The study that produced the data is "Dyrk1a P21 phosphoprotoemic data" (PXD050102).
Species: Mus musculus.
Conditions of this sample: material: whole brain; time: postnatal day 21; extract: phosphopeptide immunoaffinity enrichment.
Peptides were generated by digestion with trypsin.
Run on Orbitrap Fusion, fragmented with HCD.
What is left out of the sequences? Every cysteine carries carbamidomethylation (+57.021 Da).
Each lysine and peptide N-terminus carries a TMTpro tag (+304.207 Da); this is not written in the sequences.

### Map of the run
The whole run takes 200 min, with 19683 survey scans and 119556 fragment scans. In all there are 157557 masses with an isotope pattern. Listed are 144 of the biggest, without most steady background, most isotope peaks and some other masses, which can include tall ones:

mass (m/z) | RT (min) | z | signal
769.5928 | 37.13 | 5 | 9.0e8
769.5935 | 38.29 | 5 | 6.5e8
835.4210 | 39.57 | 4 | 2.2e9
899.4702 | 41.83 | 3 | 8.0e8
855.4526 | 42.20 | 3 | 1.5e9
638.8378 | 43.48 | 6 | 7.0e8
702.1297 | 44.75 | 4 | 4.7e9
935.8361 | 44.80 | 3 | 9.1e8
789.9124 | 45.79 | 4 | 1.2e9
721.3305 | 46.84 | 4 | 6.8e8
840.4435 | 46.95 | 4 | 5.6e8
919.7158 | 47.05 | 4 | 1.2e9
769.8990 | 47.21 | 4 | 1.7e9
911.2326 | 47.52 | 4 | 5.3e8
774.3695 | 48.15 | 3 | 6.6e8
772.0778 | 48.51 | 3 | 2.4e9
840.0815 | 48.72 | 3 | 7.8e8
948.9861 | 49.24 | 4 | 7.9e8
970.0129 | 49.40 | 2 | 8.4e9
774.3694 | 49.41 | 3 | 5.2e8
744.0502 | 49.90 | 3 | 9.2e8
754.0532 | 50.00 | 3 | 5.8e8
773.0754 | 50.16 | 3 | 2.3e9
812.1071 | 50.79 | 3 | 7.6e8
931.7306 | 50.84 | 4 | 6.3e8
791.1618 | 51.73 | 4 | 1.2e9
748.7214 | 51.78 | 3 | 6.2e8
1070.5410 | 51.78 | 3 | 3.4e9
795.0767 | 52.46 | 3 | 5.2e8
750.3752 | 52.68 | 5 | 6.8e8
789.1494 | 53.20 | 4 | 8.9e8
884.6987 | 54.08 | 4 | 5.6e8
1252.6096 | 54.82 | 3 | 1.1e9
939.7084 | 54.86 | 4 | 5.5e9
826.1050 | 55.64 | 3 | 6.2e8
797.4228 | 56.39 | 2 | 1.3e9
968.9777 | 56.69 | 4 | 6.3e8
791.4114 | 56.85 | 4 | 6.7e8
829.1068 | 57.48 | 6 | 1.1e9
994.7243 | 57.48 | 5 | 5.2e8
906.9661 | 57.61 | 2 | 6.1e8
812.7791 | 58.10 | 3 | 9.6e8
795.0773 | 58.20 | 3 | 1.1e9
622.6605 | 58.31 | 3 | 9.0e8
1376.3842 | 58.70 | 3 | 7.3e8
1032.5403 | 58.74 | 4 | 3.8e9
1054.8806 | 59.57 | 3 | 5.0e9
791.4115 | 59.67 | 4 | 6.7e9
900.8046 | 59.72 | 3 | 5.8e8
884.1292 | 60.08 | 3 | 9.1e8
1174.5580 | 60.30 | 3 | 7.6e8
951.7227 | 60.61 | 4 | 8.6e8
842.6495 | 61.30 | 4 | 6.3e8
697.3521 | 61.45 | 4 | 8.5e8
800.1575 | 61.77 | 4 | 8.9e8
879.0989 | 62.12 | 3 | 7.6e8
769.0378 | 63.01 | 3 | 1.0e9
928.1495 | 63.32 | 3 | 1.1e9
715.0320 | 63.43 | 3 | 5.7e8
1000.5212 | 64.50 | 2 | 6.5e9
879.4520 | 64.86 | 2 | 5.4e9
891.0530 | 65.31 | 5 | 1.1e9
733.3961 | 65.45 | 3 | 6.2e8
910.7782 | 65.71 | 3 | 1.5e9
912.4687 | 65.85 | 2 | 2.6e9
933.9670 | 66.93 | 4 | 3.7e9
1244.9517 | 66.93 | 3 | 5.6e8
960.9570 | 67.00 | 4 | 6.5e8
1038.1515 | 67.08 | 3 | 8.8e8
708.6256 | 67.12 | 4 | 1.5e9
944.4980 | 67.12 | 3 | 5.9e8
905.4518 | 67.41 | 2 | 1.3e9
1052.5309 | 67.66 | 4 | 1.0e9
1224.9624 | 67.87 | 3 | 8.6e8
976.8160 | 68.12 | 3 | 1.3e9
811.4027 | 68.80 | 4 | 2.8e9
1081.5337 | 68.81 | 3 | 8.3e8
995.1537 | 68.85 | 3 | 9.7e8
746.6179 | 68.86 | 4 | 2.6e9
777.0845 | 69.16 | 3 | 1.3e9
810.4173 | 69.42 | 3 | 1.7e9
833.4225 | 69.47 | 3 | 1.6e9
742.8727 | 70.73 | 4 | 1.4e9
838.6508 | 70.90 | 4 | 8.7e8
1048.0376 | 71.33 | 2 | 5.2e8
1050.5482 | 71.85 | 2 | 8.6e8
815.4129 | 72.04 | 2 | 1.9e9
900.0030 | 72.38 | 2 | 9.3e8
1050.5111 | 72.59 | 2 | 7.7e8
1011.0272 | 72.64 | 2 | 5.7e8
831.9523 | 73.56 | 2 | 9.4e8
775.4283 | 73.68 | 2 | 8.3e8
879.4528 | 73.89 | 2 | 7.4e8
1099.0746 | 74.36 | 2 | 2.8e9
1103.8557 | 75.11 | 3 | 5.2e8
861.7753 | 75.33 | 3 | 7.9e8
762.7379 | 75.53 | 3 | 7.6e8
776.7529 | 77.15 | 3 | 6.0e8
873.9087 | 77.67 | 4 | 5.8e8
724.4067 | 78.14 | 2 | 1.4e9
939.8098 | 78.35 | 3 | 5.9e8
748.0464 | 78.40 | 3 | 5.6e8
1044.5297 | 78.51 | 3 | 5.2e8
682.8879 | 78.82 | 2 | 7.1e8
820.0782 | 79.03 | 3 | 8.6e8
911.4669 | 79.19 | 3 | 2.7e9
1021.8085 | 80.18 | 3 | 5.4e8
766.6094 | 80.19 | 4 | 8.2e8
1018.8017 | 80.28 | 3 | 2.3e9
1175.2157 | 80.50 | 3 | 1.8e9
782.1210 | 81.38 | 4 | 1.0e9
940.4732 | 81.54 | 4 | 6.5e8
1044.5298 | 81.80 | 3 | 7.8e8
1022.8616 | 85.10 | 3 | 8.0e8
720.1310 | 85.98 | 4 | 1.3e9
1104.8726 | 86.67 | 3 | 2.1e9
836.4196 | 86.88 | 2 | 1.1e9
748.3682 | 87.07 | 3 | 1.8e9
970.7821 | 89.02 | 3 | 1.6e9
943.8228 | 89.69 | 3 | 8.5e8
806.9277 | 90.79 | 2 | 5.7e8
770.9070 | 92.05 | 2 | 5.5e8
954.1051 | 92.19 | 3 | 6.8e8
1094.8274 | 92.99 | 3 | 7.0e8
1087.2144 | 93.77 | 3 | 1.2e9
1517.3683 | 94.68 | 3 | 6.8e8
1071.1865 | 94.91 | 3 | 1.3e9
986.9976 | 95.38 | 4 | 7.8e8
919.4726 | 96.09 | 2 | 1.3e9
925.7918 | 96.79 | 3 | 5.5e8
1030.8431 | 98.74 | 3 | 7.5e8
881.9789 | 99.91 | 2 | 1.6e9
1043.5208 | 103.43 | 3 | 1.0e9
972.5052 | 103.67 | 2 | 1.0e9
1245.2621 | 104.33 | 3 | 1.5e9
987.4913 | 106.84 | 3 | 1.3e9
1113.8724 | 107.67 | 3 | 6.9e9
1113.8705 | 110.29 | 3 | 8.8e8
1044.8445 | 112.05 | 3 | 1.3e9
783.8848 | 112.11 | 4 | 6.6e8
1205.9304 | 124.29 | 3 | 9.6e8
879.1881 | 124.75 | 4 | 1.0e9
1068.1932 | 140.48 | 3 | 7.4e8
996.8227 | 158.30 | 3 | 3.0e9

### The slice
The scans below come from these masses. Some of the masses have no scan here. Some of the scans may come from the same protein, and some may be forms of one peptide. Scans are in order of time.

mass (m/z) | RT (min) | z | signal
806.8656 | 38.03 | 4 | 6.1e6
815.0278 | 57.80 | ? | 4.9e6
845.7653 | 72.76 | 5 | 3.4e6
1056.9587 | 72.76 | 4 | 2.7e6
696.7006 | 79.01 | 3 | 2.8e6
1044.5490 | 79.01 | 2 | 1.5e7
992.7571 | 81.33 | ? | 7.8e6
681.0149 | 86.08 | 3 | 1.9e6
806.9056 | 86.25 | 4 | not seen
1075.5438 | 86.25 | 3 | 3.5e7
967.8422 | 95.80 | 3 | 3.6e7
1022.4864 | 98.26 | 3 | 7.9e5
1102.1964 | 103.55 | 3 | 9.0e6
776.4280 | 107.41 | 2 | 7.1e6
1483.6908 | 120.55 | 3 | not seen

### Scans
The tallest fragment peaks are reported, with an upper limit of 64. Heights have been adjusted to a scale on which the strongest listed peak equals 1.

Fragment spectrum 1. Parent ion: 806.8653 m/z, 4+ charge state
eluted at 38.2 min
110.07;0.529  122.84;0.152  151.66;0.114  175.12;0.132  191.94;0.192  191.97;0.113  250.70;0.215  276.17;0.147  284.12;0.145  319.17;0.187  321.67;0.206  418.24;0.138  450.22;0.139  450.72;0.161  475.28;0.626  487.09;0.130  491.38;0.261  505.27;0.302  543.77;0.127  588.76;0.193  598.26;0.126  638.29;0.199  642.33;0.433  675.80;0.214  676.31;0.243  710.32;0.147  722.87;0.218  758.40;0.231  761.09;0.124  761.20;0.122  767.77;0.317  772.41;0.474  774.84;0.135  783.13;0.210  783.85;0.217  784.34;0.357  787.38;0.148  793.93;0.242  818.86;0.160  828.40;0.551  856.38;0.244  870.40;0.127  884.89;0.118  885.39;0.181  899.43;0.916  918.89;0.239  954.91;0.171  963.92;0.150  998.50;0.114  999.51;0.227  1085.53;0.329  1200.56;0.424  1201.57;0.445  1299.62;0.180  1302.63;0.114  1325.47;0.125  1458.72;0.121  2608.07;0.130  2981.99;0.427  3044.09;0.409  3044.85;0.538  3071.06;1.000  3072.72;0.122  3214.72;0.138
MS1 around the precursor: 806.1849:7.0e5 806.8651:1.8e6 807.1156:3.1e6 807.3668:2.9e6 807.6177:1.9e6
Rank 1: TS[Phospho]PADHGGSVGSESGGSAVDSVAGEHSVSGR (prob. 80%); else T[Phospho]SPADHGGSVGSESGGSAVDSVAGEHSVSGR (prob. 20%)
Positional isomers that this scan does not fully resolve.
Protein: E3 ubiquitin-protein ligase UBR4 (Ubr4, A2AN08)
Fragment ions for the first candidate: H immonium (110.07), y1 (175.12), int(PAD) (284.12), y3 (319.17), y6^2+ (321.67), y4 (418.24), y9^2+ (450.22), b2-H3PO4 (475.28), y5 (505.27), b9-H2O^2+ (588.76), b10-H2O^2+ (638.29), y6 (642.33), b11^2+ (675.80), b11^2+ isotope (676.31), b12-H2O^2+ (710.32), b5-H3PO4 (758.40), b13-H2O^2+ (774.84), b13^2+ (783.85), b13^2+ isotope (784.34), y8 (828.40), b5 (856.38), y9 (899.43), b17-H2O^2+ (918.89), y10 (998.50), y11 (1085.53), y12 (1200.56), y12 isotope (1201.57), y13 (1299.62)

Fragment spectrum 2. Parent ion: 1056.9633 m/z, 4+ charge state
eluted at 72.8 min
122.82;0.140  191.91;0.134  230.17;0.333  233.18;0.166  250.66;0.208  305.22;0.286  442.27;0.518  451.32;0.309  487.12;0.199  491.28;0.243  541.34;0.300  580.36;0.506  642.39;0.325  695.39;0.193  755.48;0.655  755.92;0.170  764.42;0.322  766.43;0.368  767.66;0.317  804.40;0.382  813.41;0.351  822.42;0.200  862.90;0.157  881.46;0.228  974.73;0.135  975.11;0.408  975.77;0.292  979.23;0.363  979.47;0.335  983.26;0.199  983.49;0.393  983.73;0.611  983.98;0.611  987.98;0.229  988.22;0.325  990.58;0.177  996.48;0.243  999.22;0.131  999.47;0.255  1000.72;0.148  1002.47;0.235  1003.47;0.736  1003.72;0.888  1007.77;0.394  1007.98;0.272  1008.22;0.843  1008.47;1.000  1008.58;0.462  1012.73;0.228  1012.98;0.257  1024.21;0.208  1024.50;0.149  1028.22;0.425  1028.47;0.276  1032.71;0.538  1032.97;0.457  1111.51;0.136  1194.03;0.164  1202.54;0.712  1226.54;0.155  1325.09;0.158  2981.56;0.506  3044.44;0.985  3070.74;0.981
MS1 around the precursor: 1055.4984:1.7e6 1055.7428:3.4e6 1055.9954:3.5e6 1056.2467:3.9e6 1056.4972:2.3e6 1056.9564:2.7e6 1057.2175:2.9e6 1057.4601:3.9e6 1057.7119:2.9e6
Rank 1: HVTLPSS[Phospho]PRS[Phospho]NT[Phospho]PMGDKDDDDDDDADEK (prob. 75%); else HVTLPS[Phospho]S[Phospho]PRSNT[Phospho]PMGDKDDDDDDDADEK (prob. 10%); else HVTLPS[Phospho]SPRS[Phospho]NT[Phospho]PMGDKDDDDDDDADEK (prob. 5%)
Positional isomers that this scan does not fully resolve.
Protein: E3 ubiquitin-protein ligase UBR4 (Ubr4, A2AN08)
Fragment ions for the first candidate: whole tag (305.22), b1 (442.27), y1 (451.32), b2 (541.34), y2 (580.36), b3 (642.39), y3 (695.39), b4 (755.48), y4 (766.43), y5 (881.46), y6 (996.48), y12^2+ (1002.47), b7-H3PO4 (1008.58), y7 (1111.51), y16-NH3^2+ (1194.03), y16^2+ (1202.54), y8 (1226.54)

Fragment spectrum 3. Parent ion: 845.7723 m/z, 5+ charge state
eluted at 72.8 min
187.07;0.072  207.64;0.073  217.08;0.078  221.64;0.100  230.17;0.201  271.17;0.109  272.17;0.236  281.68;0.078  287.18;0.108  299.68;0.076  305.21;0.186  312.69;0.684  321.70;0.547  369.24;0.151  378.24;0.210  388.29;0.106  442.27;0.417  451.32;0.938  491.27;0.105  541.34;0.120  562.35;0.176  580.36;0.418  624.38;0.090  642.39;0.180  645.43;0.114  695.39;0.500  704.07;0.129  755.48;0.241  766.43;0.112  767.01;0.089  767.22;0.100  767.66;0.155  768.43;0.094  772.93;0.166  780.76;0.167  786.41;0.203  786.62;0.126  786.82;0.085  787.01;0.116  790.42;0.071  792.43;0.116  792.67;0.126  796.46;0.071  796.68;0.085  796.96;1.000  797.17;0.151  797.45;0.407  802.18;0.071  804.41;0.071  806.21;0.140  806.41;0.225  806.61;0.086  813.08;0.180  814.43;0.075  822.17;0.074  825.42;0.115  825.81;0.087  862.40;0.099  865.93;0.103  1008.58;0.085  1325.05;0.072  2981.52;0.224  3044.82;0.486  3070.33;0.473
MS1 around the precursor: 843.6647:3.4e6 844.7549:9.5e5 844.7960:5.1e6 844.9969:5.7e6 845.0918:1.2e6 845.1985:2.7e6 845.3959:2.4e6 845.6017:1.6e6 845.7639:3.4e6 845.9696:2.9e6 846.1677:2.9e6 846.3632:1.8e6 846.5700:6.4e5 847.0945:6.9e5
Rank 1: HVTLPSS[Phospho]PRS[Phospho]NT[Phospho]PMGDKDDDDDDDADEK (prob. 65%); else HVTLPS[Phospho]SPRS[Phospho]NT[Phospho]PMGDKDDDDDDDADEK (prob. 15%); else HVTLPS[Phospho]S[Phospho]PRSNT[Phospho]PMGDKDDDDDDDADEK (prob. 5%)
Positional isomers that this scan does not fully resolve.
Protein: E3 ubiquitin-protein ligase UBR4 (Ubr4, A2AN08)
Fragment ions for the first candidate: int(DA) (187.07), b1^2+ (221.64), b2^2+ (271.17), y2-H2O^2+ (281.68), whole tag (305.21), b3-H2O^2+ (312.69), b3^2+ (321.70), b4-H2O^2+ (369.24), b4^2+ (378.24), b1 (442.27), y1 (451.32), b2 (541.34), y2-H2O (562.35), y2 (580.36), b3-H2O (624.38), b3 (642.39), y3 (695.39), b4 (755.48), y4 (766.43), b12-H3PO4^2+ (862.40), b7-H3PO4 (1008.58)

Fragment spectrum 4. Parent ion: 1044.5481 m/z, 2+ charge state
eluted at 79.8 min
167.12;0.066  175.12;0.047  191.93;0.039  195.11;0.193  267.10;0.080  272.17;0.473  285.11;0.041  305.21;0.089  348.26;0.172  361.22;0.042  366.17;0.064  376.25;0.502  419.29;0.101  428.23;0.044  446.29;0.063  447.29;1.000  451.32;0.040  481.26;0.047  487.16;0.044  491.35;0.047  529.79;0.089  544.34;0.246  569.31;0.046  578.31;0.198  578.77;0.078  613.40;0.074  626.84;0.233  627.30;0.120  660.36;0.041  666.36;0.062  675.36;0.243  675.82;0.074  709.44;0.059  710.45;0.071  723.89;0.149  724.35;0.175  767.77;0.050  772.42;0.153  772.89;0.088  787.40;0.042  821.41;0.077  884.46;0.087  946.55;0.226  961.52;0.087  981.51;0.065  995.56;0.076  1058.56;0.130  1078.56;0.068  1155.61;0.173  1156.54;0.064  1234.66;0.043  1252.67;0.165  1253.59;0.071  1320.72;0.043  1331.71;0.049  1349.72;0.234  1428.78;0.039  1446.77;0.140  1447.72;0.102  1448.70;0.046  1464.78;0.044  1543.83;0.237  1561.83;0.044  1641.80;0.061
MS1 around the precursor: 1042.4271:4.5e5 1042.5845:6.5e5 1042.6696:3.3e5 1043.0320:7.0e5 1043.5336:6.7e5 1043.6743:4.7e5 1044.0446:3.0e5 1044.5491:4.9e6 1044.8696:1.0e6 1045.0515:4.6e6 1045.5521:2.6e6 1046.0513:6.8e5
Rank 1: AAPPPPPPPPPLESS[Phospho]PR (prob. 90%); else AAPPPPPPPPPLES[Phospho]SPR (prob. 10%)
Positional isomers that this scan does not fully resolve.
Protein: E3 ubiquitin-protein ligase UBR4 (Ubr4, A2AN08)
Fragment ions for the first candidate: int(PP-CO) (167.12), y1 (175.12), int(PP) (195.11), y2 (272.17), whole tag (305.21), a1 (348.26), b1 (376.25), a2 (419.29), y4-H3PO4 (428.23), b2 (447.29), y9-H3PO4^2+ (481.26), y10-H3PO4^2+ (529.79), b3 (544.34), y11-H3PO4^2+ (578.31), y12-H3PO4^2+ (626.84), y11^2+ (627.30), y13-H3PO4^2+ (675.36), y12^2+ (675.82), y14-H3PO4^2+ (723.89), y13^2+ (724.35), y15-H3PO4^2+ (772.42), y15^2+ (821.41), y9-H3PO4 (961.52), prec-H3PO4^2+ (995.56), y10-H3PO4 (1058.56), y11-H3PO4 (1155.61), y10 (1156.54), y12-H3PO4 (1252.67), y11 (1253.59), y13-H3PO4 (1349.72), y14-H3PO4 (1446.77), y15-H3PO4 (1543.83), y15 (1641.80)

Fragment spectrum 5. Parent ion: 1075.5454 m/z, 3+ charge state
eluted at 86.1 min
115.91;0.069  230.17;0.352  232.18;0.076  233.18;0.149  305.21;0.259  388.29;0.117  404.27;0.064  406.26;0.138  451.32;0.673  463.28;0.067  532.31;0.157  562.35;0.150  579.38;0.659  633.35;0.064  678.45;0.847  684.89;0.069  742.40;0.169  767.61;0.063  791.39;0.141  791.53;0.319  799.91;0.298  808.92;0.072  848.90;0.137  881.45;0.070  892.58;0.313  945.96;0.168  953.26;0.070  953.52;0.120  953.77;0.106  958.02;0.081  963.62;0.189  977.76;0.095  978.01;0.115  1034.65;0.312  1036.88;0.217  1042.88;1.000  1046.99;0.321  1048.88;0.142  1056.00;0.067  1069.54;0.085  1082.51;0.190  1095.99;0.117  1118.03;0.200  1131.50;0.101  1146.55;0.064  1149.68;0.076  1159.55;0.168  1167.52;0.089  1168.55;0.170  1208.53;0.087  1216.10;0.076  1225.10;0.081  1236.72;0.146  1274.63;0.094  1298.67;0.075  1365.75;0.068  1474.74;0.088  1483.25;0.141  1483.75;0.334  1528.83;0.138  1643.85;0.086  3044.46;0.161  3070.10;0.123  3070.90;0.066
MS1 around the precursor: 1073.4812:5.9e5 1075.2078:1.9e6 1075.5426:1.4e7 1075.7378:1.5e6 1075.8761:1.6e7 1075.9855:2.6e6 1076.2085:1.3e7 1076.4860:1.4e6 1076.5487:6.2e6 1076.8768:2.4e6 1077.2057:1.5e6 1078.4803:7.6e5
Rank 1: TGS[Phospho]TSSKEDDYESDAATIVQK (prob. 75%); else TGSTS[Phospho]SKEDDYESDAATIVQK (prob. 10%); else TGST[Phospho]SSKEDDYESDAATIVQK (prob. 10%)
Positional isomers that this scan does not fully resolve.
Protein: E3 ubiquitin-protein ligase UBR4 (Ubr4, A2AN08)
Fragment ions for the first candidate: whole tag (305.21), b1 (406.26), y1 (451.32), b2 (463.28), b3-H3PO4 (532.31), y2-NH3 (562.35), y2 (579.38), b4-H3PO4 (633.35), y3 (678.45), b8-H3PO4^2+ (684.89), b9-H3PO4^2+ (742.40), b9^2+ (791.39), y4 (791.53), b10-H3PO4^2+ (799.91), b10^2+ (848.90), b11-H3PO4^2+ (881.45), y5 (892.58), b12-H3PO4^2+ (945.96), y6 (963.62), y7 (1034.65), prec-H3PO4^3+ (1042.88), b14-H3PO4^2+ (1046.99), prec-H2O^3+ (1069.54), b15-H3PO4^2+ (1082.51), b14^2+ (1095.99), b16-H3PO4^2+ (1118.03), b15^2+ (1131.50), y8 (1149.68), b17-H3PO4^2+ (1168.55), b17-H2O^2+ (1208.53), b18-H3PO4^2+ (1225.10), y9 (1236.72), b19-H3PO4^2+ (1274.63), y10 (1365.75), y11 (1528.83), y12 (1643.85)

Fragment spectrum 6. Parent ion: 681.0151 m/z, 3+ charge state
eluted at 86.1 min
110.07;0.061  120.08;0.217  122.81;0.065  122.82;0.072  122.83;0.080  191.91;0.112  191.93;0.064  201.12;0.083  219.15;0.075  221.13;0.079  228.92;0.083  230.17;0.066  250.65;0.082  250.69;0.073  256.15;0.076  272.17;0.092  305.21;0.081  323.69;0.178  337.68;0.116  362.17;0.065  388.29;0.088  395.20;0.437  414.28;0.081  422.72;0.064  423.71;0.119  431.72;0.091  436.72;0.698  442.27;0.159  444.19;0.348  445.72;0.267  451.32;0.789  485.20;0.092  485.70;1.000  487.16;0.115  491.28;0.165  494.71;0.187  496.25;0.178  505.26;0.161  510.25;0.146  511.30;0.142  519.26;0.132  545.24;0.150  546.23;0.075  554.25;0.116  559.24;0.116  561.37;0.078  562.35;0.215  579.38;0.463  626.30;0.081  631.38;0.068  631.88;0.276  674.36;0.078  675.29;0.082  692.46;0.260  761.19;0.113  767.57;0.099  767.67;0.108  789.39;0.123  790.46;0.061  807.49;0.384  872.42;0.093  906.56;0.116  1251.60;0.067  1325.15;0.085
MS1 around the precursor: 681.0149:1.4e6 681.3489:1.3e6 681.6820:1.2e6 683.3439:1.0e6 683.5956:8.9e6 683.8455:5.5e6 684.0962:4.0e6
Rank 1: HS[Phospho]YDTFVDLQK (prob. 99%)
Protein: Glutamate receptor ionotropic, NMDA 2B (Grin2b, Q01097)
Fragment ions: H immonium (110.07), F immonium (120.08), b2-H3PO4^2+ (256.15), whole tag (305.21), b3-H3PO4^2+ (337.68), int(FVD) (362.17), b4-H3PO4^2+ (395.20), a1 (414.28), b1 (442.27), b4^2+ (444.19), b5-H3PO4^2+ (445.72), y1 (451.32), b5-H2O^2+ (485.70), b5^2+ (494.71), b2-H3PO4 (511.30), b6-H3PO4^2+ (519.26), b6-H2O^2+ (559.24), y2-H2O (561.37), y2-NH3 (562.35), y2 (579.38), b8-H3PO4^2+ (626.30), b3-H3PO4 (674.36), b8^2+ (675.29), y3 (692.46), b4-H3PO4 (789.39), y4-NH3 (790.46), y4 (807.49), y5 (906.56), b8-H3PO4 (1251.60)

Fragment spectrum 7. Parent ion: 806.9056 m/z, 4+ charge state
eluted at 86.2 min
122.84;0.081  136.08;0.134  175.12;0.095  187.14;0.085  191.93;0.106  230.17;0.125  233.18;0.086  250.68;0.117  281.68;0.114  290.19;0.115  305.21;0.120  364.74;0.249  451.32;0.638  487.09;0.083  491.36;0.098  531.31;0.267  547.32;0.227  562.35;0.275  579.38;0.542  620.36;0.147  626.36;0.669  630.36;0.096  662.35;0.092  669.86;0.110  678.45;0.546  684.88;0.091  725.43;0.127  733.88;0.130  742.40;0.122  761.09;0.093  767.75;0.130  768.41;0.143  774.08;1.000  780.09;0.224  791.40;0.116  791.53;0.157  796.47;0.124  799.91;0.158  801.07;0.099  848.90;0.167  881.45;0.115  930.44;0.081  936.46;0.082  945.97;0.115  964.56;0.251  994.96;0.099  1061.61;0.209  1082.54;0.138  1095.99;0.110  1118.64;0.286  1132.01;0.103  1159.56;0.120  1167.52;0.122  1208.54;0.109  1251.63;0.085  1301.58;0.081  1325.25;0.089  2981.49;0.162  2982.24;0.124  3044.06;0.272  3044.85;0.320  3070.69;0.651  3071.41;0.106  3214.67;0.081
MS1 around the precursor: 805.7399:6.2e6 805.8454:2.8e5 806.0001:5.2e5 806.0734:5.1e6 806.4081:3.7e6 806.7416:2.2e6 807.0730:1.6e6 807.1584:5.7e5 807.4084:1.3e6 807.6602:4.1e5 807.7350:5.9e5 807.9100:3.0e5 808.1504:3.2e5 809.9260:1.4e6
Rank 1: TGS[Phospho]TSSKEDDYESDAATIVQK (prob. 30%); else T[Phospho]GSTSSKEDDYESDAATIVQK (prob. 25%); else TGSTS[Phospho]SKEDDYESDAATIVQK (prob. 20%); else TGST[Phospho]SSKEDDYESDAATIVQK (prob. 15%)
Positional isomers that this scan does not fully resolve.
Protein: E3 ubiquitin-protein ligase UBR4 (Ubr4, A2AN08)
Fragment ions for the first candidate: Y immonium (136.08), y2-NH3^2+ (281.68), y2^2+ (290.19), whole tag (305.21), y1 (451.32), y2-NH3 (562.35), y2 (579.38), b7-H3PO4^2+ (620.36), y3 (678.45), b8-H3PO4^2+ (684.88), b8^2+ (733.88), b9-H3PO4^2+ (742.40), y15^3+ (774.08), y4 (791.53), b10-H3PO4^2+ (799.91), b10^2+ (848.90), b11-H3PO4^2+ (881.45), b11^2+ (930.44), b12-H3PO4^2+ (945.97), b12^2+ (994.96), b14^2+ (1095.99), b17-H2O^2+ (1208.54)

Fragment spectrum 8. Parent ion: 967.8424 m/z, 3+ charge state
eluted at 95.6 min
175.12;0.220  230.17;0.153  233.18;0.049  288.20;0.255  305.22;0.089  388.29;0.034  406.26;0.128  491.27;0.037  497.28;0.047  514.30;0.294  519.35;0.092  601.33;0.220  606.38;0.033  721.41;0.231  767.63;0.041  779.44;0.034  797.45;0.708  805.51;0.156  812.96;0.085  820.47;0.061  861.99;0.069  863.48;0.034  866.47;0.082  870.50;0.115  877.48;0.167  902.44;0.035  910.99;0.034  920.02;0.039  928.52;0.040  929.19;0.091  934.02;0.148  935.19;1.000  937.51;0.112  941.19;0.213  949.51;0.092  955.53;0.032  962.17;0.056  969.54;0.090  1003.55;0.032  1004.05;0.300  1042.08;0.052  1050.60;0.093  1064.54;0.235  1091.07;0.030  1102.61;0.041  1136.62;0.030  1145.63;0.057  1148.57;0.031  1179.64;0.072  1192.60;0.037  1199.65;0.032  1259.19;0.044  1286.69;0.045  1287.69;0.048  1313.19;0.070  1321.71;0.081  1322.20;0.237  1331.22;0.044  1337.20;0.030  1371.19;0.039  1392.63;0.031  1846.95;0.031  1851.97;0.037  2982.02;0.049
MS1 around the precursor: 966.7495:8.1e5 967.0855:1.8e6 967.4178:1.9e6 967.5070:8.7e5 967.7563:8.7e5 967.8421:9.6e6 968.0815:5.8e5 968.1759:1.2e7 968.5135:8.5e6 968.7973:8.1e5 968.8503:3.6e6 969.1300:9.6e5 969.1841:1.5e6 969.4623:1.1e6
Rank 1: TLSDVEDQKELAS[Phospho]PVSPELR (prob. 99%)
Protein: E3 ubiquitin-protein ligase UBR4 (Ubr4, A2AN08)
Fragment ions: y1 (175.12), y2 (288.20), whole tag (305.22), b1 (406.26), y4-NH3 (497.28), y4 (514.30), b2 (519.35), y5 (601.33), b3 (606.38), b4 (721.41), y7-H2O (779.44), y7 (797.45), b9^2+ (812.96), b5 (820.47), y8-H3PO4 (866.47), y13-H3PO4^2+ (870.50), b10^2+ (877.48), b11^2+ (934.02), prec-H3PO4^3+ (935.19), y9-H3PO4 (937.51), b6 (949.51), prec-NH3^3+ (962.17), b12^2+ (969.54), b13-H3PO4^2+ (1004.05), y16-H3PO4^2+ (1042.08), y10-H3PO4 (1050.60), b7 (1064.54), y16^2+ (1091.07), b16-H3PO4^2+ (1145.63), y10 (1148.57), y11-H3PO4 (1179.64), b8 (1192.60), y19-H3PO4^2+ (1199.65)

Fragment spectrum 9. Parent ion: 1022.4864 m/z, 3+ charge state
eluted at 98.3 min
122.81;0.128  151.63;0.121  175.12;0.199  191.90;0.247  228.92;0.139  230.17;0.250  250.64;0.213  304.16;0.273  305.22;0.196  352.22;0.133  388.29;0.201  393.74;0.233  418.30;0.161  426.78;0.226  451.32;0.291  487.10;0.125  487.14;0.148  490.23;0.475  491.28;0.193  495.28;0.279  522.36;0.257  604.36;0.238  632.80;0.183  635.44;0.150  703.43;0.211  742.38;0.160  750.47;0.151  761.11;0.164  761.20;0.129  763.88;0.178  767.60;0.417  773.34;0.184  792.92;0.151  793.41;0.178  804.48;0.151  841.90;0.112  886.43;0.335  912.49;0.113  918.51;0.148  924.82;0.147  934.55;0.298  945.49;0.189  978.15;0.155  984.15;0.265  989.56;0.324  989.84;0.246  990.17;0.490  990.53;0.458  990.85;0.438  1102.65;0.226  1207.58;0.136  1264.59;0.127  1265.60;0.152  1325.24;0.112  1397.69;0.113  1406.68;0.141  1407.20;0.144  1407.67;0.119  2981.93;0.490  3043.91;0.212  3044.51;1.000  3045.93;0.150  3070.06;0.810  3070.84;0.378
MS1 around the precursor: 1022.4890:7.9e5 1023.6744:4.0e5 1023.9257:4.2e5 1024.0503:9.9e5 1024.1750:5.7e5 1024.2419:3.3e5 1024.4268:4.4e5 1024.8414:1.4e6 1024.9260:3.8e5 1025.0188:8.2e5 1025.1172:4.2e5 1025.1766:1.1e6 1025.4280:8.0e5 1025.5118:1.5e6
Rank 1: LADVTNALSQSNGQGPSHLS[Phospho]VDGEER (prob. 99%)
Protein: E3 ubiquitin-protein ligase UBR4 (Ubr4, A2AN08)
Fragment ions: y1 (175.12), y2 (304.16), whole tag (305.22), b1 (418.30), y4 (490.23), b3 (604.36), y12-H3PO4^2+ (632.80), b4 (703.43), y7-H3PO4 (773.34), b5 (804.48), y8-H3PO4 (886.43), b7 (989.56), prec-H3PO4^3+ (989.84), prec-H3PO4^3+ isotope (990.17), b8 (1102.65), y11-H3PO4 (1207.58), y12-H3PO4 (1264.59), y12-H3PO4 isotope (1265.60)

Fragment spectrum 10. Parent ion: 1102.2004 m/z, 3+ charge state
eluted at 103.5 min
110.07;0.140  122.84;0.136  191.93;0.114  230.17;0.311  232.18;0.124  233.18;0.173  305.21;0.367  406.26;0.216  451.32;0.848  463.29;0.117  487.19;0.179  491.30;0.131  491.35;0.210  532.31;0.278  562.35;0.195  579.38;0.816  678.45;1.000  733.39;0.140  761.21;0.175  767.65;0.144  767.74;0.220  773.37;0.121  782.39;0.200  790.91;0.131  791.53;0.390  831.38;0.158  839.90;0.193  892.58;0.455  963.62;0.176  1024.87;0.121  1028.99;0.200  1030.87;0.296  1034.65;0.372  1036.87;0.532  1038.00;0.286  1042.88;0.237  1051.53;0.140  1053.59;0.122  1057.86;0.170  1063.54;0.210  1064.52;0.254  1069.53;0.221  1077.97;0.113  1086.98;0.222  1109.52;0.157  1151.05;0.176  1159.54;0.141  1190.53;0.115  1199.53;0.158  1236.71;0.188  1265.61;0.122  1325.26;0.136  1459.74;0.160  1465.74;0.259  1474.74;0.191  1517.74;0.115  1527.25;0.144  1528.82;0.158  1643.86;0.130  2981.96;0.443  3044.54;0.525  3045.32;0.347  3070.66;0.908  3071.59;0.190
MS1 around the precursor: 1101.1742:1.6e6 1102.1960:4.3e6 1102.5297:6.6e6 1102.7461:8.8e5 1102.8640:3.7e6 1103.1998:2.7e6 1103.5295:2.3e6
Rank 1: TGS[Phospho]TS[Phospho]SKEDDYESDAATIVQK (prob. 35%); else TGS[Phospho]TSS[Phospho]KEDDYESDAATIVQK (prob. 30%); else TGS[Phospho]T[Phospho]SSKEDDYESDAATIVQK (prob. 20%); else TGST[Phospho]S[Phospho]SKEDDYESDAATIVQK (prob. 5%)
Positional isomers that this scan does not fully resolve.
Protein: E3 ubiquitin-protein ligase UBR4 (Ubr4, A2AN08)
Fragment ions for the first candidate: whole tag (305.21), b1 (406.26), y1 (451.32), b2 (463.29), b3-H3PO4 (532.31), y2-NH3 (562.35), y2 (579.38), y3 (678.45), b9-H3PO4^2+ (782.39), y4 (791.53), b10-H3PO4^2+ (839.90), y5 (892.58), y6 (963.62), y7 (1034.65), prec-H3PO4^3+ (1069.53), b14-H3PO4^2+ (1086.98), y9 (1236.71), y11 (1528.82), y12 (1643.86)

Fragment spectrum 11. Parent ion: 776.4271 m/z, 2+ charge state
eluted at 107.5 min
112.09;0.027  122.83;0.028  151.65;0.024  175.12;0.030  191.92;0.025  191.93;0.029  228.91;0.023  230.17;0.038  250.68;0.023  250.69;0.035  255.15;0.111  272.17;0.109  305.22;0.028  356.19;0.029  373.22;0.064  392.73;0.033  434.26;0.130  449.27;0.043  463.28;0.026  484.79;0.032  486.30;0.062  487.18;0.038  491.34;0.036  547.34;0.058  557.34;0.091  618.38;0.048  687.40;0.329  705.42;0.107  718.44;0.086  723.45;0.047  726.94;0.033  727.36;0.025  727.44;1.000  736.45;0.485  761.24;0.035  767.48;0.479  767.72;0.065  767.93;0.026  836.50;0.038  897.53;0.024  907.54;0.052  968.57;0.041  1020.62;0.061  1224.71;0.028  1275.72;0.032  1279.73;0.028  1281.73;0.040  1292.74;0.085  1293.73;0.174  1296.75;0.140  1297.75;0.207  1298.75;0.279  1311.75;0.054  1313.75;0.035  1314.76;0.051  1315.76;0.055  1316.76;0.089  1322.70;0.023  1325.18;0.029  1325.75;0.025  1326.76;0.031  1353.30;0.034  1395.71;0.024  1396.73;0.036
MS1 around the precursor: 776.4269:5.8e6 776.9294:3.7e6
Rank 1: ELAS[Phospho]PLALTPR (prob. 99%)
Protein: Nuclear pore membrane glycoprotein 210 (Nup210, Q9QY81)
Fragment ions: R-NH3 immonium (112.09), y1 (175.12), y2-NH3 (255.15), y2 (272.17), whole tag (305.22), y3-NH3 (356.19), y3 (373.22), b1 (434.26), y4 (486.30), b2 (547.34), y5 (557.34), b3 (618.38), b4-H3PO4 (687.40), prec-H3PO4^2+ (727.44), y7 (767.48), y8-H3PO4 (836.50), b6-H3PO4 (897.53), y9-H3PO4 (907.54), b7-H3PO4 (968.57), y10-H3PO4 (1020.62)

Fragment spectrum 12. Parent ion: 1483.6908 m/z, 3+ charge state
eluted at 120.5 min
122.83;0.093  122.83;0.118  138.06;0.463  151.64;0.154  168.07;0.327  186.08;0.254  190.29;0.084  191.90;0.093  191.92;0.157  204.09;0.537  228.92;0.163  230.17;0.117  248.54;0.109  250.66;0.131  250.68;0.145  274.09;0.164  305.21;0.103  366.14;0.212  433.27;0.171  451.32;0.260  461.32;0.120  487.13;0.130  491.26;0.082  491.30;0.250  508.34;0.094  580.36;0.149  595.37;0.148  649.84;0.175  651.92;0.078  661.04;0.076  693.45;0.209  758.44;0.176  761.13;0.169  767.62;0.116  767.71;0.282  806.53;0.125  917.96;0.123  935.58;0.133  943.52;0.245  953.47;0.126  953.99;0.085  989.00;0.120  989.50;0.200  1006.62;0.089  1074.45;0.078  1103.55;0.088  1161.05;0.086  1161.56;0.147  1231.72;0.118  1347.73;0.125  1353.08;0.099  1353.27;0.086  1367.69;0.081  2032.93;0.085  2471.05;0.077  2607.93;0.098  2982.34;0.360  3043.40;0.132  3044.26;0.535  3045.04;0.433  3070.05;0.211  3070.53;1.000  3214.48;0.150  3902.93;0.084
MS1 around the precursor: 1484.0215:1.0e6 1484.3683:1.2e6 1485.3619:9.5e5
Rank 1: RPQFSPIESCQAEAAAASNGT[Phospho]GDEEDDGPAAELLEK (prob. 75%); else RPQFSPIESCQAEAAAAS[Phospho]NGTGDEEDDGPAAELLEK (prob. 10%)
Positional isomers that this scan does not fully resolve.
Protein: HEAT repeat-containing protein 3 (Heatr3, Q8BQM4)
Fragment ions for the first candidate: whole tag (305.21), y1 (451.32), b1 (461.32), y2 (580.36), y3 (693.45), y4 (806.53), b13^2+ (917.96), y5 (935.58), b14^2+ (953.47), b15^2+ (989.00), b15^2+ isotope (989.50), y6 (1006.62), b18^2+ (1103.55), y9 (1231.72)

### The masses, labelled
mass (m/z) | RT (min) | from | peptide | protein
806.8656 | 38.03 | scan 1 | TS[Phospho]PADHGGSVGSESGGSAVDSVAGEHSVSGR (site uncertain) | Ubr4
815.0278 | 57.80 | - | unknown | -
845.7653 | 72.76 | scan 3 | HVTLPSS[Phospho]PRS[Phospho]NT[Phospho]PMGDKDDDDDDDADEK (site uncertain) | Ubr4
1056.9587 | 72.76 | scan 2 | HVTLPSS[Phospho]PRS[Phospho]NT[Phospho]PMGDKDDDDDDDADEK (site uncertain) | Ubr4
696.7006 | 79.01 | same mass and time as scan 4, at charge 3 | AAPPPPPPPPPLESS[Phospho]PR (site uncertain) | Ubr4
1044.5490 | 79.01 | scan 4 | AAPPPPPPPPPLESS[Phospho]PR (site uncertain) | Ubr4
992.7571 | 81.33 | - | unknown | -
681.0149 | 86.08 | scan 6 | HS[Phospho]YDTFVDLQK | Grin2b
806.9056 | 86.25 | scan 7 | TGS[Phospho]TSSKEDDYESDAATIVQK (site uncertain) | Ubr4
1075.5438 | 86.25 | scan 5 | TGS[Phospho]TSSKEDDYESDAATIVQK (site uncertain) | Ubr4
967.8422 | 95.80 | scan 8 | TLSDVEDQKELAS[Phospho]PVSPELR | Ubr4
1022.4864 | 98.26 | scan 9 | LADVTNALSQSNGQGPSHLS[Phospho]VDGEER | Ubr4
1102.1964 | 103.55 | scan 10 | TGS[Phospho]TS[Phospho]SKEDDYESDAATIVQK (site uncertain) | Ubr4
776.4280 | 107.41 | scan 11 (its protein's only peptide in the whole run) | ELAS[Phospho]PLALTPR | Nup210 (rests on one peptide)
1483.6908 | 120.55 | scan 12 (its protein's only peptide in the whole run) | RPQFSPIESCQAEAAAASNGT[Phospho]GDEEDDGPAAELLEK (site uncertain) | Heatr3 (rests on one peptide)

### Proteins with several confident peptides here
- Scans 1, 2, 3, 4, 5, 7, 8, 9 and 10: 6 peptides of E3 ubiquitin-protein ligase UBR4 (Ubr4, A2AN08). These scans cover residues 166-185, 360-380, 606-622, 1602-1627, 2710-2737 and 2881-2911 of its 5180 residues.